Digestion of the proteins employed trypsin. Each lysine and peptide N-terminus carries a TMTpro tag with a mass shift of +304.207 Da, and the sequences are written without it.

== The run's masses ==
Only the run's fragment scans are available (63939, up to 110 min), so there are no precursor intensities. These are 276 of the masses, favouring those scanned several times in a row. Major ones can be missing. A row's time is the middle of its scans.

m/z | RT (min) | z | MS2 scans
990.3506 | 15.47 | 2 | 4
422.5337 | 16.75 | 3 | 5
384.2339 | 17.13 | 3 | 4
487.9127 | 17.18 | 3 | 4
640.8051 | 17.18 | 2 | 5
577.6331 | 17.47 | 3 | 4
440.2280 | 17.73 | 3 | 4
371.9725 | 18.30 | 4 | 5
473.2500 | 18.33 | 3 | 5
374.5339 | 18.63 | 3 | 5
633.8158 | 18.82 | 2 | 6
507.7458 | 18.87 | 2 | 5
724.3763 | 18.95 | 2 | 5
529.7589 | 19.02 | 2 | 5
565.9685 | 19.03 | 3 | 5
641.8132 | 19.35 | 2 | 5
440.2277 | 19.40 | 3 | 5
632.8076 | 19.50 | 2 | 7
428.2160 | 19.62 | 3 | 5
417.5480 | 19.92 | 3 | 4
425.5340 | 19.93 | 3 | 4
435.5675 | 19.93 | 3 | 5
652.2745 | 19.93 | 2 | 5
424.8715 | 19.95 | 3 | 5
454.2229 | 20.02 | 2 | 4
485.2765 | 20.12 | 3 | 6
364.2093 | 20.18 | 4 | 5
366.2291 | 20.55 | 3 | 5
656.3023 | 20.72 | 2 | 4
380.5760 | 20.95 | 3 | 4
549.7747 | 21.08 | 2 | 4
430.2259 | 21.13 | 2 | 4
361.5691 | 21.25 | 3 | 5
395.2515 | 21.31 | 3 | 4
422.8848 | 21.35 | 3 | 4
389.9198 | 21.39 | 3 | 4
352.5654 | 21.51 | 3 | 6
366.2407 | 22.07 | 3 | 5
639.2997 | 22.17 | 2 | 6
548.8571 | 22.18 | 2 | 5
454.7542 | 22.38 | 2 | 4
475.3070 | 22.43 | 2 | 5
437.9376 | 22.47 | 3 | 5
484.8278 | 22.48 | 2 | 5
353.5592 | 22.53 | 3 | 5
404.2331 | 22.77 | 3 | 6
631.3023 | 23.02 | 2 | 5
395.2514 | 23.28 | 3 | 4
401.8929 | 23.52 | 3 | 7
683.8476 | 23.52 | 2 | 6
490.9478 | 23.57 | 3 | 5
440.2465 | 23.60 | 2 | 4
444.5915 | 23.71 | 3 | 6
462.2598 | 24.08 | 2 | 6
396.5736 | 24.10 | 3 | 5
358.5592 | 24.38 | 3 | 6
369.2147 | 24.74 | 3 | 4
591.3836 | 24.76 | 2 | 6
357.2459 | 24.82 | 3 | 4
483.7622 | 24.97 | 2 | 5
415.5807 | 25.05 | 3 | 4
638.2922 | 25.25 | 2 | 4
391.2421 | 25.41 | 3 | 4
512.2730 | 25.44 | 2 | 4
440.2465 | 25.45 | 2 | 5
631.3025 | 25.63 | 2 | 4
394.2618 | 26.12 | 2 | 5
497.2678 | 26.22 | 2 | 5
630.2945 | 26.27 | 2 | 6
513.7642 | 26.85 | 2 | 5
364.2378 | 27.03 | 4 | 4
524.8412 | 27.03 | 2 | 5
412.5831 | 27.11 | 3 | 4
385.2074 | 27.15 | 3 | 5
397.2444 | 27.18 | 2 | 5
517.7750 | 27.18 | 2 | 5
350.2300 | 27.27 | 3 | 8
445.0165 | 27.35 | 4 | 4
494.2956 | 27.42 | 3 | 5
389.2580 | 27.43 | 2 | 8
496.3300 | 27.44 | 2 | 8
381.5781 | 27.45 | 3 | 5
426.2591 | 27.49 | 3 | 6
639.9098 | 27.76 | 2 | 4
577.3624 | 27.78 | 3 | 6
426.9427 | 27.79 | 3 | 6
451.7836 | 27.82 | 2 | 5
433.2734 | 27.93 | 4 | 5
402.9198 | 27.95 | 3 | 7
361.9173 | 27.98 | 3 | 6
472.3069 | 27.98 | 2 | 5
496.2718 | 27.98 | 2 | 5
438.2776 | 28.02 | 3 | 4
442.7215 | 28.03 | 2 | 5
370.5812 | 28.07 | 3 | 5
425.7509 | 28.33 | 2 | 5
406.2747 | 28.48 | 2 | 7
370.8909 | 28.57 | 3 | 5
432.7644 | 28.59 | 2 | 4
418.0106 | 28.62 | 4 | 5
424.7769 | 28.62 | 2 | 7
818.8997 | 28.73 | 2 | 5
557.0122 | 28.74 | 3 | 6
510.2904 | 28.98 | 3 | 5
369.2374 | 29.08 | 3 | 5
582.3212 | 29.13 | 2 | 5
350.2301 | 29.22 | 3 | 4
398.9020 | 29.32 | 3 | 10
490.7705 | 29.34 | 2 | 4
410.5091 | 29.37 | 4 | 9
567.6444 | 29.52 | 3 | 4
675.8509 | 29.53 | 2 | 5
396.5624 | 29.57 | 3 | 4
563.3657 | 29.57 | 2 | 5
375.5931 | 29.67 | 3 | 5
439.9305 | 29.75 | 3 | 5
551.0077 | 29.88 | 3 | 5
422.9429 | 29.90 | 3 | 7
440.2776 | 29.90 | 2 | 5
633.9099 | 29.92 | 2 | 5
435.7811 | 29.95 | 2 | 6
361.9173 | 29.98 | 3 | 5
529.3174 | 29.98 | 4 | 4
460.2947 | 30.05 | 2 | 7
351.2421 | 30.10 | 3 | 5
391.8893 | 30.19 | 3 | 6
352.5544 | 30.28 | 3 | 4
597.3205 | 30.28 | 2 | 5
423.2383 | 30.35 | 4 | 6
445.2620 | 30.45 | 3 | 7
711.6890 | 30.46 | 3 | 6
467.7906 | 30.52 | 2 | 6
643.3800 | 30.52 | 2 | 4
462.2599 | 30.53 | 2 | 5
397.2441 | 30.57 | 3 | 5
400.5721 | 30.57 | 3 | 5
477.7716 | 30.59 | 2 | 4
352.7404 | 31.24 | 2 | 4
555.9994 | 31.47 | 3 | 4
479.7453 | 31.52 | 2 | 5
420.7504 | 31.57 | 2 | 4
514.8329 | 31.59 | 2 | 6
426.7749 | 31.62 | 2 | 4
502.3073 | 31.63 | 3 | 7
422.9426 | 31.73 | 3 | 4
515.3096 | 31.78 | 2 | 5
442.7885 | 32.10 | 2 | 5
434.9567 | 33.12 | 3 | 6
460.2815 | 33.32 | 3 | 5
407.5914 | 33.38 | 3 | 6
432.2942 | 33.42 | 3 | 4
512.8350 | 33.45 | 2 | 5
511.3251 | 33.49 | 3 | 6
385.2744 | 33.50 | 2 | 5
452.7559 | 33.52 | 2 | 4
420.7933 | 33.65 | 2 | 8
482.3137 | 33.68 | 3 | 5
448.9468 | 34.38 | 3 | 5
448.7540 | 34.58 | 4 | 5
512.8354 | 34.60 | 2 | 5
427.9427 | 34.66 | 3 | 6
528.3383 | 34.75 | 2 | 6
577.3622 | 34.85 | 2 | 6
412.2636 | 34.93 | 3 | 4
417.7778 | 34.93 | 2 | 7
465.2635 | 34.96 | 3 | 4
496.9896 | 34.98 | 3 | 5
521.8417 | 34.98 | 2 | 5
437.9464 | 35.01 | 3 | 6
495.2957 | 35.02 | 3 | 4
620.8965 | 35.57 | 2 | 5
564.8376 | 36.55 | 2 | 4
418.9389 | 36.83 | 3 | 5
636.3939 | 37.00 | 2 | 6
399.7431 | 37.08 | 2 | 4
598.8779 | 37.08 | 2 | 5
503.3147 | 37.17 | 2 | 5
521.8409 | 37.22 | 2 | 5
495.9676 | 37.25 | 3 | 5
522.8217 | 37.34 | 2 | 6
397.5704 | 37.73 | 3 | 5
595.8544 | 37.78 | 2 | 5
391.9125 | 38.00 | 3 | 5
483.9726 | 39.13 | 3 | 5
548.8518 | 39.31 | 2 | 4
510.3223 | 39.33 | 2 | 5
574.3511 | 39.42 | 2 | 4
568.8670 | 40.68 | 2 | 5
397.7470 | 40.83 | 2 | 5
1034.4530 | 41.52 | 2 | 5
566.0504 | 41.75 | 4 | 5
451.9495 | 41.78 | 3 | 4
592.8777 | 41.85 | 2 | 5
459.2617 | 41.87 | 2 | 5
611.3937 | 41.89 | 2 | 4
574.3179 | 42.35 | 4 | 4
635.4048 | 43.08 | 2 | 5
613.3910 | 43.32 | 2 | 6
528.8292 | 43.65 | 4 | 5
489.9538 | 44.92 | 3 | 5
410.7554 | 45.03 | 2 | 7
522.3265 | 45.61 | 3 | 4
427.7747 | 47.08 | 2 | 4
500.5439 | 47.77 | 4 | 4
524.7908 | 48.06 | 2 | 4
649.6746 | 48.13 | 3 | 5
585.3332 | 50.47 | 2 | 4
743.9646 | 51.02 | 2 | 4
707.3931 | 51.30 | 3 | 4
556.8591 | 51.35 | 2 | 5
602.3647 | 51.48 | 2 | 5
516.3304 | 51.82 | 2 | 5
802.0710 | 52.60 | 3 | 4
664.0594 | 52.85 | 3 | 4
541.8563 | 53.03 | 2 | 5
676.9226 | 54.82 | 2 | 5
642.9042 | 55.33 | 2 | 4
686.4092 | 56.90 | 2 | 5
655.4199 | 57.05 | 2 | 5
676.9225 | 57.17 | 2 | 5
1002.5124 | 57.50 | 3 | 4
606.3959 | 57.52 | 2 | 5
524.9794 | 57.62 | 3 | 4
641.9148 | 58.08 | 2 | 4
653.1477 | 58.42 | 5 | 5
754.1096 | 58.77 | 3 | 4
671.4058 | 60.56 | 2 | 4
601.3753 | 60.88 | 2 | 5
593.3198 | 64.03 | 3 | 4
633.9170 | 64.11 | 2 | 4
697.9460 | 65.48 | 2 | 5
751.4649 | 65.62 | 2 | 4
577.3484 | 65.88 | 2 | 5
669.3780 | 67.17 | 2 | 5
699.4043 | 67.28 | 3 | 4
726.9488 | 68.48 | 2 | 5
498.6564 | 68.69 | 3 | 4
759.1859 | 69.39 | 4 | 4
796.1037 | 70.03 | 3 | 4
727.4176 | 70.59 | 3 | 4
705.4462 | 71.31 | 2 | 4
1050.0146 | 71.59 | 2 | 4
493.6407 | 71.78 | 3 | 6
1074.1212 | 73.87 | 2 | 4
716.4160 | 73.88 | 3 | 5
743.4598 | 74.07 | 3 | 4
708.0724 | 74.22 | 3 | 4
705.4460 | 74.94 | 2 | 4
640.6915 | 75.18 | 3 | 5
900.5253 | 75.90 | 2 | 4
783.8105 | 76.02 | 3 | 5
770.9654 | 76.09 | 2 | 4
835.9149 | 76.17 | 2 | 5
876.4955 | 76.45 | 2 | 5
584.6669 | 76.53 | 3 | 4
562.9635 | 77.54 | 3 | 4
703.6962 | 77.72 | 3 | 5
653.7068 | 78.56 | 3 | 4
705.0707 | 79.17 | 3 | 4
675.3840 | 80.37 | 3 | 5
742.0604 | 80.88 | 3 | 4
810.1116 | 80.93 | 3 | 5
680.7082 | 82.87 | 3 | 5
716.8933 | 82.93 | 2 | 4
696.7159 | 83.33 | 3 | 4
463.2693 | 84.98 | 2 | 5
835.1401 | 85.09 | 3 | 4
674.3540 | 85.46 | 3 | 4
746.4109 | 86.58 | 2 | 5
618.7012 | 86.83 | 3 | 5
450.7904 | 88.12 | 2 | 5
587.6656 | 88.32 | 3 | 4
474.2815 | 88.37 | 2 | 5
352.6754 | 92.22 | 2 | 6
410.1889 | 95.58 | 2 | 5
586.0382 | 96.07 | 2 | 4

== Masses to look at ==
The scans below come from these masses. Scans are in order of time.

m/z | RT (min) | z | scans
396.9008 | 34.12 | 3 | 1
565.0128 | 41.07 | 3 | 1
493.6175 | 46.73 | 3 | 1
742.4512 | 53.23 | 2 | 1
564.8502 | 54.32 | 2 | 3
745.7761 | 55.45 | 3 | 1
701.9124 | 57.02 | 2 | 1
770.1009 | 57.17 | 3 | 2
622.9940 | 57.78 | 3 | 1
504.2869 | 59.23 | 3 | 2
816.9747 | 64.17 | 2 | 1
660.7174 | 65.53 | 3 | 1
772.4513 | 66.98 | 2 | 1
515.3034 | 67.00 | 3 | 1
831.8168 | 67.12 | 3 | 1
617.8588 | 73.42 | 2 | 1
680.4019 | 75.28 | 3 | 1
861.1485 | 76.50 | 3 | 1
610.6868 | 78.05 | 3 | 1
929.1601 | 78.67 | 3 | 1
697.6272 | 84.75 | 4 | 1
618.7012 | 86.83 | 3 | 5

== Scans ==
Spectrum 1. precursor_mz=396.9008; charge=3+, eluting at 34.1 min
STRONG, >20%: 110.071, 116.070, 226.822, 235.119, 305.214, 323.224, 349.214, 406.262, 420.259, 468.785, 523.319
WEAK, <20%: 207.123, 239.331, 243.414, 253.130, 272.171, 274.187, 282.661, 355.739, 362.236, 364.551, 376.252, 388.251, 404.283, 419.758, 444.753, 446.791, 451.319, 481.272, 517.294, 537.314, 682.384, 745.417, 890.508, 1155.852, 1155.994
Labelled peaks: -
Top hit: unassigned

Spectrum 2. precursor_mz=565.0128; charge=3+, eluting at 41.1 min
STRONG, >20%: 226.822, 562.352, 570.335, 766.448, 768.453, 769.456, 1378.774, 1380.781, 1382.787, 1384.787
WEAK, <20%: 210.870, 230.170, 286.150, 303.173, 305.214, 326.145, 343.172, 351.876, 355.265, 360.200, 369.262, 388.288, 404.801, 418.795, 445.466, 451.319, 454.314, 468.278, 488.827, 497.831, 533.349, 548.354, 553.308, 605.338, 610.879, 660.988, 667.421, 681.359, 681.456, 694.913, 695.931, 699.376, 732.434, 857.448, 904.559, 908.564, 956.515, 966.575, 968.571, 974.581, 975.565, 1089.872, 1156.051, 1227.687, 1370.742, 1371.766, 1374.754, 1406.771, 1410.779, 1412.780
Labelled peaks:
  570.34 y5
  562.35 b5++
  956.52 y9
  857.45 y8
  369.26 b1++
  454.31 b3++
  418.80 b2++
  610.88 b6++
  305.21 intact tag
  667.42 b7++
  553.31 y5-NH3
  695.93 b8++
  360.20 y3
  343.17 y3-NH3
  497.83 b4++
  488.83 b4-H2O++
  699.38 y6
  286.15 y2-NH3
Top hit: KVASEPIGQR
Est. probability: 99%

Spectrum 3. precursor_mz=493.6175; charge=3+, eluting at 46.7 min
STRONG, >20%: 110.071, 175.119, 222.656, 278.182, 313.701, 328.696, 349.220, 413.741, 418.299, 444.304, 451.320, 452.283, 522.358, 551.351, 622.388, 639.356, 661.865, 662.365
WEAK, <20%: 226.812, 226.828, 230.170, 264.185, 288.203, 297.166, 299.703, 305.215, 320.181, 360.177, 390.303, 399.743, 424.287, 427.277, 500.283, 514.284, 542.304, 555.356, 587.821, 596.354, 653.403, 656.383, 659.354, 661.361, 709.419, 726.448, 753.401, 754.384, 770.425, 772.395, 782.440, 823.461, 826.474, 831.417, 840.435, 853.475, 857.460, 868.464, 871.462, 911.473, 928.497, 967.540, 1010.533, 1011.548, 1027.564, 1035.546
Labelled peaks:
  222.66 y3++
  551.35 b2
  452.28 b1
  175.12 y1
  444.30 y3
  639.36 y5-NH3
  328.70 y5++
  622.39 b3
  427.28 y3-NH3
  911.47 y8-NH3
  709.42 b4
  656.38 y5
  305.22 intact tag
  542.30 y4-NH3
  1010.53 y9-NH3
  840.44 y7-NH3
  928.50 y8
  320.18 y5-NH3++
  514.28 y9++
  424.29 a1
  1035.55 b7
  1027.56 y9
  857.46 y7
  823.46 b5
  753.40 y6-NH3
  770.43 y6
Top hit: FVASNPDIRR
Est. probability: 99%

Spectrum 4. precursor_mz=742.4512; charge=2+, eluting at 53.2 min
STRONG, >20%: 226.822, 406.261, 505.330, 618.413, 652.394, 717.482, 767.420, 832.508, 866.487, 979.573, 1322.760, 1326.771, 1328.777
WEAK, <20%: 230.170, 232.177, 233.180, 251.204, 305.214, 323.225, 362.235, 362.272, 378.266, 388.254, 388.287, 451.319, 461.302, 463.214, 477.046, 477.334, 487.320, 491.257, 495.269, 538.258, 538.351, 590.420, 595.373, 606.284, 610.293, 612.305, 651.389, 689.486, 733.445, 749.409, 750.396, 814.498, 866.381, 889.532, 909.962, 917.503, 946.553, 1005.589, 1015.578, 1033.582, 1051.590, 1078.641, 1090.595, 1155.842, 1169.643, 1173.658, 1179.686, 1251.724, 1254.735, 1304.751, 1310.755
Labelled peaks:
  767.42 y5
  652.39 y4
  618.41 b3
  717.48 b4
  832.51 b5
  505.33 b2
  406.26 b1
  866.49 y6
  979.57 y7
  451.32 y1
  305.21 intact tag
  733.45 prec-H2O++
  1078.64 y8
  595.37 y3
  538.35 y2
  477.33 a2
  889.53 b6
  590.42 a3
  689.49 a4
  487.32 b2-H2O
  750.40 y5-NH3
  749.41 y5-H2O
  946.55 b7
  1033.58 b8
  378.27 a1
  1005.59 a8
  814.50 b5-H2O
  1015.58 b8-H2O
Top hit: TVLVN[+0.9840]GGSK
Est. probability: 99%

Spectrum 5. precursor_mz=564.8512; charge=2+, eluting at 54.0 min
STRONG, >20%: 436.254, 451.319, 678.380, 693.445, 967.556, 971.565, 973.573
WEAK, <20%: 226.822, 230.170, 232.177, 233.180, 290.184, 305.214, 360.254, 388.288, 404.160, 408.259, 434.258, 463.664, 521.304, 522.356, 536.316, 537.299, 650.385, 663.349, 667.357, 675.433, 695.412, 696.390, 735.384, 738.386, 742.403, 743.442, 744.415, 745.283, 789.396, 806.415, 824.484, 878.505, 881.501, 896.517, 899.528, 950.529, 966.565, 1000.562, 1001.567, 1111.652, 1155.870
Labelled peaks: -
Top hit: no confident match

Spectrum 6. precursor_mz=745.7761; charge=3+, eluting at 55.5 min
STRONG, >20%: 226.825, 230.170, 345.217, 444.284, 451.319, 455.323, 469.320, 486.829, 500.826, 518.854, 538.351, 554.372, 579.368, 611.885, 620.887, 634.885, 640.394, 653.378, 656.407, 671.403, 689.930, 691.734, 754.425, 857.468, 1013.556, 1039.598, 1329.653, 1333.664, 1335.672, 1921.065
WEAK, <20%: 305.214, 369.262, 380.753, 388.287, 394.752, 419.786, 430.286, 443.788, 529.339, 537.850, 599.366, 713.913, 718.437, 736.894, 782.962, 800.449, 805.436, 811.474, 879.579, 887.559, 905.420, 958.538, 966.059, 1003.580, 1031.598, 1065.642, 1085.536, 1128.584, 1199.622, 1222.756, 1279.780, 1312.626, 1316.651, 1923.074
Labelled peaks:
  611.89 b6++
  857.47 y5
  451.32 y1
  640.39 b7++
  469.32 b3++
  671.40 y3
  518.85 b4++
  1013.56 y7
  689.93 b8++
  554.37 b5++
  1199.62 y9
  718.44 b9++
  782.96 b10++
  305.21 intact tag
  800.45 y4
  419.79 b2++
  1222.76 b6
  811.47 b11++
  369.26 b1++
  1128.58 y8
  1279.78 b7
Top hit: KTVVADGVGQ[+0.9840]GYK
Est. probability: 99%

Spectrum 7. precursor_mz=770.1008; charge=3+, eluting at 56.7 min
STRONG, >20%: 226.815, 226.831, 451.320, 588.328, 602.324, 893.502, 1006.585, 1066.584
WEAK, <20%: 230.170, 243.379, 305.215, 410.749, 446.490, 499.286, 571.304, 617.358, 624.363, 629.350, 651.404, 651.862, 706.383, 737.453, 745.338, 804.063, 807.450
Labelled peaks:
  602.32 b8++
  1066.58 b7
  893.50 y5
  451.32 y1
  1006.59 y6
  737.45 b4
  651.86 b9++
  305.22 intact tag
  624.36 b3
  651.40 y3
Top hit: GYVLTNNHVINQAQ[+0.9840]K
Est. probability: 85%
Close rivals: GYVLTNNHVIN[+0.9840]QAQK [5%]
The peaks do not settle the modification site.

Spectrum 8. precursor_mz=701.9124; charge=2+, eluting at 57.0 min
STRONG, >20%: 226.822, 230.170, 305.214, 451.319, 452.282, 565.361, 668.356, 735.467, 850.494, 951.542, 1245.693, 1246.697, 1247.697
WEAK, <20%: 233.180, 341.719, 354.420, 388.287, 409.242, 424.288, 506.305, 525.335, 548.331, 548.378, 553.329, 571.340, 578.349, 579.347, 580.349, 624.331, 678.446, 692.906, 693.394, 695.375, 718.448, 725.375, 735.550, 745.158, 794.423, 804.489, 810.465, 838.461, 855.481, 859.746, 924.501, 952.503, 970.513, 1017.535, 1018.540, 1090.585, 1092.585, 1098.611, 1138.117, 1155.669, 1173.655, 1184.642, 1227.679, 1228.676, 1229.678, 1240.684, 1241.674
Labelled peaks:
  735.47 y4
  668.36 b3
  452.28 b1
  451.32 y1
  850.49 y5
  565.36 y2
  951.54 y6
  305.21 intact tag
  553.33 b2
  838.46 b5
  725.38 b4
  952.50 b6
  424.29 a1
  810.47 a5
  678.45 y3
  693.39 prec-NH3++
  692.91 prec-H2O++
  548.33 y2-NH3
  525.34 a2
Top hit: FTN[+0.9840]GINK
Est. probability: 99%

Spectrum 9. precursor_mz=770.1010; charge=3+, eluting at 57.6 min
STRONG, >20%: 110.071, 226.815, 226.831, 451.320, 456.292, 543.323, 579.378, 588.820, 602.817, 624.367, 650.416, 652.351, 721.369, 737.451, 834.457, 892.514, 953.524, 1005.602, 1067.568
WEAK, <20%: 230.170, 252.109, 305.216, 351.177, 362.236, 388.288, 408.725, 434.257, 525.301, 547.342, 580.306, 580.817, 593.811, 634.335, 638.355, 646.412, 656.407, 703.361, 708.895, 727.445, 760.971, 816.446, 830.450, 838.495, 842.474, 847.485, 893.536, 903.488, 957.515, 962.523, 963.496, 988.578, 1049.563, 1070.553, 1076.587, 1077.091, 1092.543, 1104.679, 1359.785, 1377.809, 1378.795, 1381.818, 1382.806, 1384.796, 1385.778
Same precursor as scan 7. A modification may sit on another residue here, which would move the fragments between the two sites. The peaks in common include that scan's b3, b4 and y1.
Labelled peaks:
  602.82 b8++
  1067.57 b7
  451.32 y1
  652.35 b9++
  892.51 y5
  1005.60 y6
  737.45 b4
  650.42 y3
  110.07 Imm-H
  579.38 y2
  624.37 b3
  953.52 b6
  834.46 y12-NH3++
  525.30 b2
  838.50 b5
  593.81 b8-H2O++
  708.90 b10++
  305.22 intact tag
  988.58 y6-NH3
  351.18 internal-NHV
  1104.68 y7
  1049.56 b7-H2O
  362.24 b1
  252.11 internal-NH
Top hit: GYVLTN[+0.9840]NHVINQAQK
Est. probability: 95%
Close rivals: GYVLTNN[+0.9840]HVINQAQK [5%]
The peaks do not settle the modification site.

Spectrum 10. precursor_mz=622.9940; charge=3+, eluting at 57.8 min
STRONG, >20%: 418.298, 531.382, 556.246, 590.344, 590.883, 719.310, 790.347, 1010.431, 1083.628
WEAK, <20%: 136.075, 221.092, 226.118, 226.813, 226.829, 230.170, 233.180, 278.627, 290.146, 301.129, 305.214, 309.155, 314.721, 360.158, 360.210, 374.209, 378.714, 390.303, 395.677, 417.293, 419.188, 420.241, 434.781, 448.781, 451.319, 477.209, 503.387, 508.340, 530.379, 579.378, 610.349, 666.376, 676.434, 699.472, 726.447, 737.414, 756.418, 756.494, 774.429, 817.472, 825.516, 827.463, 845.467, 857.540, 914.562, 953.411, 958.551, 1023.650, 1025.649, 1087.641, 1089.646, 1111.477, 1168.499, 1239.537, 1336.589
Labelled peaks:
  531.38 b2
  418.30 b1
  790.35 y6
  1010.43 y8
  556.25 y4
  719.31 y5
  136.08 Imm-Y
  1168.50 y10
  953.41 y7
  756.49 b5
  914.56 b7
  699.47 b4
  390.30 a1
  1336.59 y12
  290.15 y2
  278.63 y4++
  226.12 internal-PAG
  419.19 y3
  305.21 intact tag
  1239.54 y11
  503.39 a2
  360.16 y5++
  395.68 y6++
  1111.48 y9
  477.21 y7++
  301.13 internal-YH
  221.09 internal-GY
  857.54 b6
Top hit: LIPAGTGYAYHQ[+0.9840]DR
Est. probability: 99%

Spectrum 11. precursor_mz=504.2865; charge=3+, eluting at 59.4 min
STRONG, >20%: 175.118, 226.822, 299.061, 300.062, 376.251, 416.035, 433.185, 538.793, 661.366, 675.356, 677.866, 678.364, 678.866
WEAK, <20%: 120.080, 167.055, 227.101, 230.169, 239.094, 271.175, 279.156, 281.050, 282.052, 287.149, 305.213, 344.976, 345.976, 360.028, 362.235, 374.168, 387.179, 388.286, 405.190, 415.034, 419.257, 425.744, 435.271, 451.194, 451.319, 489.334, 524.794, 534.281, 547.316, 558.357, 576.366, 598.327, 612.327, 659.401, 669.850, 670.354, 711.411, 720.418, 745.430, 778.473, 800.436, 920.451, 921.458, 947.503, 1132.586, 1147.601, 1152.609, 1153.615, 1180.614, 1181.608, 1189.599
Labelled peaks:
  661.37 y5
  175.12 y1
  538.79 b7++
  612.33 b8++
  547.32 b3
  435.27 y3
  120.08 Imm-F
  947.50 y7-NH3
  419.26 b2
  305.21 intact tag
  362.24 b1
  425.74 b5++
  800.44 y6-NH3
  374.17 internal-PEF
  1132.59 y9-NH3
  271.18 y2-NH3
Top hit: GGQFRPEFLR
Est. probability: 99%

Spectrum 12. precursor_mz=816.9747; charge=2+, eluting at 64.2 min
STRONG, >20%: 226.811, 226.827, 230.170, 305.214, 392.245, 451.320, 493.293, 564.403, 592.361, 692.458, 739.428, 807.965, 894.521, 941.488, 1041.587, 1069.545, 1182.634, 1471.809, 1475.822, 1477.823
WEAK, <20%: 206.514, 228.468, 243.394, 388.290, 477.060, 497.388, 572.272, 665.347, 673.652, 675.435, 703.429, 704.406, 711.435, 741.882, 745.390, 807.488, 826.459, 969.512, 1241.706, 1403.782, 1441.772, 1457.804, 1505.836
Labelled peaks:
  451.32 y1
  941.49 b6
  692.46 y3
  592.36 b3
  1041.59 y6
  894.52 y5
  392.25 b1
  1069.55 b7
  1182.63 b8
  564.40 y2
  305.21 intact tag
  739.43 b4
  493.29 b2
  807.97 prec-H2O++
  675.44 y3-NH3
  826.46 b5
  807.49 y4
  1241.71 y8
  711.44 a4
Top hit: STVFSDQLK
Est. probability: 99%

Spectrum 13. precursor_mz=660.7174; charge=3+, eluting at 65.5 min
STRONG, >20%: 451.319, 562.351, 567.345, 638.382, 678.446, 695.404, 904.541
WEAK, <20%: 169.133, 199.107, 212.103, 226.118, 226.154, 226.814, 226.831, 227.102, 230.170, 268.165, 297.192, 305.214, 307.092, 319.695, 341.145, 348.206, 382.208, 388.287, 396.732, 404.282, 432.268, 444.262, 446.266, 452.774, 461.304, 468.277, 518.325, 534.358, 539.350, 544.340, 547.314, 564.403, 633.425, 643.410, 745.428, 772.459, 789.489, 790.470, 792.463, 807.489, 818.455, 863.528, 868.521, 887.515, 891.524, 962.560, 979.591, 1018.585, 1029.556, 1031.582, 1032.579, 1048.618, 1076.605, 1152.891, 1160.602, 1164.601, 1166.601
Labelled peaks:
  695.40 b4
  451.32 y1
  678.45 y3
  638.38 b3
  567.35 b2
  904.54 y5
  564.40 y2
  452.77 y5++
  468.28 b1
  891.52 b6
  341.15 internal-NPE
  227.10 internal-PE
  962.56 b7
  1076.61 b8
  807.49 y4
  305.21 intact tag
  863.53 a6
  444.26 y5-NH3++
  199.11 internal-PE-CO
  887.52 y5-NH3
  1018.59 y6
  382.21 internal-PVAN
  539.35 a2
  212.10 internal-NP
  268.17 internal-PVA
  226.12 internal-AGP
  792.46 b5
Top hit: YVAGPVANPENLK
Est. probability: 99%

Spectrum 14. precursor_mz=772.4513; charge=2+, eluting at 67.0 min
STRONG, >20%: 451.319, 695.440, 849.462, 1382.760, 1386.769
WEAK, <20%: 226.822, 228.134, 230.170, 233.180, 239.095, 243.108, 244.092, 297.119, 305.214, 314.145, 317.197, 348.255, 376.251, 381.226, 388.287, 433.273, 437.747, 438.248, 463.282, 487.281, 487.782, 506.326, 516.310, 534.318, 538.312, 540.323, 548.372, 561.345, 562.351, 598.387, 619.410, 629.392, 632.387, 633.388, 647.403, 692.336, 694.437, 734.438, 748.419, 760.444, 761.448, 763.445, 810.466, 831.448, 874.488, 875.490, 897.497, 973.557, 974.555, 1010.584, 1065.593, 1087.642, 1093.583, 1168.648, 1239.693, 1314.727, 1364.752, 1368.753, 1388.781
Labelled peaks:
  695.44 y3
  849.46 b6
  451.32 y1
  376.25 b1
  534.32 b3
  897.50 y5
  647.40 b4
  305.21 intact tag
  1168.65 y8
  810.47 y4
  734.44 b5
  831.45 b6-H2O
  1093.58 b8
  348.26 a1
  763.45 prec-H2O++
  433.27 b2
  598.39 y2
  619.41 a4
  506.33 a3
  1010.58 y6
  629.39 b4-H2O
  1065.59 a8
  516.31 b3-H2O
Top hit: AGTISDPFK
Est. probability: 99%

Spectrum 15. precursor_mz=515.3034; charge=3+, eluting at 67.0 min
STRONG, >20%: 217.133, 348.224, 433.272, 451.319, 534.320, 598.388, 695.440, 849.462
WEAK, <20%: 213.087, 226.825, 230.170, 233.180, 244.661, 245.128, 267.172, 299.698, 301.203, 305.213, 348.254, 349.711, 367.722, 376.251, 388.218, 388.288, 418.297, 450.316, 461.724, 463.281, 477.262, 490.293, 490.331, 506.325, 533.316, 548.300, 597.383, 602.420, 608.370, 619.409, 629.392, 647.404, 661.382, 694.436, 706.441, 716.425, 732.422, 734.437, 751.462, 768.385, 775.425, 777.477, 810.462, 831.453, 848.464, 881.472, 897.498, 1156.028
Same neutral mass as scan 14, at another charge and at about the same time. The peaks in common include that scan's b4, b5, b6, y1, y2, y3, y4 and y5.
Labelled peaks:
  451.32 y1
  534.32 b3
  598.39 y2
  695.44 y3
  348.22 y3++
  849.46 b6
  217.13 internal-PF-CO
  433.27 b2
  647.40 b4
  376.25 b1
  506.33 a3
  305.21 intact tag
  734.44 b5
  716.43 b5-H2O
  245.13 internal-PF
  619.41 a4
  831.45 b6-H2O
  629.39 b4-H2O
  299.70 y2++
  810.46 y4
  348.25 a1
  706.44 a5
  213.09 internal-DP
  897.50 y5
Top hit: AGTISDPFK
Est. probability: 99%

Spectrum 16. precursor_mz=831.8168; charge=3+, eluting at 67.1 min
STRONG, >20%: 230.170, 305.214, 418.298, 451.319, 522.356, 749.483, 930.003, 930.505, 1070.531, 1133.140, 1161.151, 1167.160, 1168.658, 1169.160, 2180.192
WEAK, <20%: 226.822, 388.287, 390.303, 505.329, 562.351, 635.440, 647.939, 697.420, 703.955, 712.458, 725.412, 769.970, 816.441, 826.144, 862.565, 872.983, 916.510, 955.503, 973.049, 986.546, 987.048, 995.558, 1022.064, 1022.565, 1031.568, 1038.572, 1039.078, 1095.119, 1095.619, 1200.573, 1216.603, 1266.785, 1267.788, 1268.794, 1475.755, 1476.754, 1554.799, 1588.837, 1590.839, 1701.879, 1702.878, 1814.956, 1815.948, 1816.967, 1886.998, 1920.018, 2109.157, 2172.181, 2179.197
Labelled peaks:
  522.36 y2
  451.32 y1
  418.30 b1
  930.51 b11++ M+1
  749.48 y4
  930.00 b11++
  1070.53 b7
  305.21 intact tag
  816.44 b9++
  712.46 y7++
  987.05 b12++ M+1
  862.57 y5
  826.14 prec-NH3+++
  635.44 y3
  1022.57 b13++ M+1
  390.30 a1
  505.33 b2
  986.55 b12++
  725.41 b4
  872.98 b10++
  562.35 b3
  955.50 b6
  1022.06 b13++
  1038.57 y13++
  647.94 y6++
  697.42 a4
  769.97 y8++
Top hit: LSGYTEDEKLNIAK
Est. probability: 99%

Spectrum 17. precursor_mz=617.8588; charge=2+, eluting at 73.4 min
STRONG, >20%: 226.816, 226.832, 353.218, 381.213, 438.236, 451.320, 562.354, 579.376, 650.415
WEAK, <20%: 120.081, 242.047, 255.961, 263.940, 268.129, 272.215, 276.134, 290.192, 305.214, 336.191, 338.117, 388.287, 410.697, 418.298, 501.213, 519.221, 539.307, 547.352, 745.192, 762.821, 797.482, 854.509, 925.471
Labelled peaks: -
Top hit: unassigned

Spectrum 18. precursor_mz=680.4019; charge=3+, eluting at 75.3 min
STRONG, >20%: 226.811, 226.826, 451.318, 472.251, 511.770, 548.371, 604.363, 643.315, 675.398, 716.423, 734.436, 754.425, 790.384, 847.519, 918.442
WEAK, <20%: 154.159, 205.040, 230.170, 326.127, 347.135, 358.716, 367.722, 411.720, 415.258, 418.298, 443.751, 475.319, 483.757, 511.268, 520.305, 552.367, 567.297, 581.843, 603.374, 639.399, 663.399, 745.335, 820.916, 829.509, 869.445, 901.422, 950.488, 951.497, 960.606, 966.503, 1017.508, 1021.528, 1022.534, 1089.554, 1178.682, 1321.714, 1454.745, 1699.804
Labelled peaks:
  451.32 y1
  734.44 b4
  847.52 b5
  716.42 b4-H2O
  754.43 y4
  966.50 y6
  960.61 b6
  552.37 y2
  639.40 y3
  483.76 y6++
  829.51 b5-H2O
  520.31 b2
  869.45 y5
Top hit: SQITIILPDN[+0.9840]STK
Est. probability: 99%

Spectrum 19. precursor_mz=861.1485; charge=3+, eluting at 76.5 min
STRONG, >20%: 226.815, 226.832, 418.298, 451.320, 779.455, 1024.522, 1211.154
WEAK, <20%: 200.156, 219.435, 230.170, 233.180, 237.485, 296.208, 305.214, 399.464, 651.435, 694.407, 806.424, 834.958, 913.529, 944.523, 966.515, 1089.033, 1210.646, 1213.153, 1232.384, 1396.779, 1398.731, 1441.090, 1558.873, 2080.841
Labelled peaks:
  779.46 y8++
  1024.52 b6
  418.30 b1
  451.32 y1
  651.44 y3
  694.41 b3
  305.21 intact tag
  913.53 y5
  944.52 y11++
  834.96 b9++
Top hit: LFETNDPKDFDSIK
Est. probability: 90%

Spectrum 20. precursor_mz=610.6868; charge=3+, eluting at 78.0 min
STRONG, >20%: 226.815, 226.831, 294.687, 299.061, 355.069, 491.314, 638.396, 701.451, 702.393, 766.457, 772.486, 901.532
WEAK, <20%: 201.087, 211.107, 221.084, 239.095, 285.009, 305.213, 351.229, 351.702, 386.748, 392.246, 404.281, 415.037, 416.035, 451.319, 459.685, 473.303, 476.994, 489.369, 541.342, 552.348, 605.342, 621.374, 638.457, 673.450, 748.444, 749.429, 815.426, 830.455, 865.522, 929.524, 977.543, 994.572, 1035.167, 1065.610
Labelled peaks:
  491.31 b2
  638.40 y6-CH4SO
  702.39 y6
  701.45 b4
  901.53 b6
  772.49 b5
  766.46 y7-CH4SO
  392.25 b1
  830.46 y7
  473.30 b2-H2O
  351.70 y6++
  1065.61 y10-CH4SO
  994.57 y9-CH4SO
  605.34 y5
  865.52 y8-CH4SO
  541.34 y5-CH4SO
  929.52 y8
  305.21 intact tag
Top hit: SVPLAEVQPGM[+15.9949]LLR
Est. probability: 99%

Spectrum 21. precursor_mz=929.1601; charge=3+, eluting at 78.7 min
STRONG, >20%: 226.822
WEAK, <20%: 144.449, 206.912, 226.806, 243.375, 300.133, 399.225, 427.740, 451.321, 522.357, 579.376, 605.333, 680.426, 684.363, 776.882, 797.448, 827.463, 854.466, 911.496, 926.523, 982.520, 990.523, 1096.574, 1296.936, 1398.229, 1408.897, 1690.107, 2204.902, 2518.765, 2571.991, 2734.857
Labelled peaks:
  684.36 b5
  797.45 b6
  680.43 y4
  579.38 y3
  451.32 y1
  990.52 y6
  926.52 y6-CH4SO
  1096.57 b10
  827.46 y5
  854.47 b7
  982.52 b9
  522.36 y2
  911.50 b8
  300.13 internal-GGAN
Top hit: GPD[-18.0106]GALGGANLGTSDLLYM[+15.9949]TGAK
Est. probability: 85%
Close rivals: something else [15%]

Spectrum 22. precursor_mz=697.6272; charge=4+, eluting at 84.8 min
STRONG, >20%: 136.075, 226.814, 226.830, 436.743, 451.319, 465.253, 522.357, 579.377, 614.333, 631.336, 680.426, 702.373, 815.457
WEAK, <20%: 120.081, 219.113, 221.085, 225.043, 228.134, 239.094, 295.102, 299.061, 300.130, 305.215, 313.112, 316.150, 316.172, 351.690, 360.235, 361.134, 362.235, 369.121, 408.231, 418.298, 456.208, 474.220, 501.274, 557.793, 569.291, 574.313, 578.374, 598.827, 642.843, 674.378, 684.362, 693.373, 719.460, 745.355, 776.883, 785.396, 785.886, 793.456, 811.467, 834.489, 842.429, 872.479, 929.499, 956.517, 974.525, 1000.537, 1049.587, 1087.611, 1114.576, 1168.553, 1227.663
Against scan 21, the neutral mass is about 2.02 Da heavier. Recurring here: that scan's y1, y2, y3 and y4.
Labelled peaks:
  702.37 b5
  579.38 y3
  680.43 y4
  451.32 y1
  815.46 b6
  631.34 b4
  522.36 y2
  136.08 Imm-Y
  811.47 y5
  1000.54 b9
  974.53 y6
  872.48 b7
  1114.58 b10
  574.31 b3
  300.13 internal-GGAN
  684.36 b5-H2O
  929.50 b8
  674.38 a5
  956.52 y6-H2O
  362.24 b1
  1227.66 b11
  793.46 y5-H2O
  228.13 internal-NL
  305.22 intact tag
  316.15 internal-SDL
  693.37 prec-NH3++++
  361.13 internal-GTSD
  1087.61 y7
Top hit: GPDGALGGANLGTSDLLYMTGAK
Est. probability: 99%

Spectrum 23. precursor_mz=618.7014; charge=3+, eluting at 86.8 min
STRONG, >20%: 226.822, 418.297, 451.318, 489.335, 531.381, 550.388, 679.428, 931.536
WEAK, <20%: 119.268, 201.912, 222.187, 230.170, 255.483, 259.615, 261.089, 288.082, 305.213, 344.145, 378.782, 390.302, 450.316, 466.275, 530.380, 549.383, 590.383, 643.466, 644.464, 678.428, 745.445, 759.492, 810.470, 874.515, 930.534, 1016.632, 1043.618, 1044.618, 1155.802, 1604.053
Labelled peaks:
  931.54 b6
  451.32 y1
  418.30 b1
  550.39 y2
  531.38 b2
  679.43 y3
  1044.62 b7
  644.46 b3
  261.09 internal-ME
  810.47 y4
  759.49 b4
  1016.63 a7
  390.30 a1
  874.52 b5
  305.21 intact tag
  288.08 internal-DDG
  344.15 internal-LDD
Top hit: ILLDDGLMEVK
Est. probability: 99%

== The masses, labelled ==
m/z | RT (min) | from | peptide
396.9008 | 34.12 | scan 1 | unknown
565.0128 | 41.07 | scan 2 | KVASEPIGQR
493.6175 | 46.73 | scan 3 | FVASNPDIRR
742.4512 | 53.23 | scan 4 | TVLVN[+0.9840]GGSK
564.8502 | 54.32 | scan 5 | unknown
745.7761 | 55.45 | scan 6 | KTVVADGVGQ[+0.9840]GYK
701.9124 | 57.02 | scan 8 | FTN[+0.9840]GINK
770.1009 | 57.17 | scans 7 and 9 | GYVLTN[+0.9840]NHVINQAQK (site uncertain)
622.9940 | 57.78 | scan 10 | LIPAGTGYAYHQ[+0.9840]DR
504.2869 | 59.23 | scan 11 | GGQFRPEFLR
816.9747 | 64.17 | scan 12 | STVFSDQLK
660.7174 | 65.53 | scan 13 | YVAGPVANPENLK
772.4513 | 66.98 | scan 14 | AGTISDPFK
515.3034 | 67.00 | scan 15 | AGTISDPFK
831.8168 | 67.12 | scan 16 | LSGYTEDEKLNIAK
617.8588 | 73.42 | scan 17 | unknown
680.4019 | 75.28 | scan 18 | SQITIILPDN[+0.9840]STK
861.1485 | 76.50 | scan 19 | LFETNDPKDFDSIK
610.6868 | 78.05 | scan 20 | SVPLAEVQPGM[+15.9949]LLR
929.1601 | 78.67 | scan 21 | GPD[-18.0106]GALGGANLGTSDLLYM[+15.9949]TGAK
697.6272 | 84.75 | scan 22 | GPDGALGGANLGTSDLLYMTGAK
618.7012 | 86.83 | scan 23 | ILLDDGLMEVK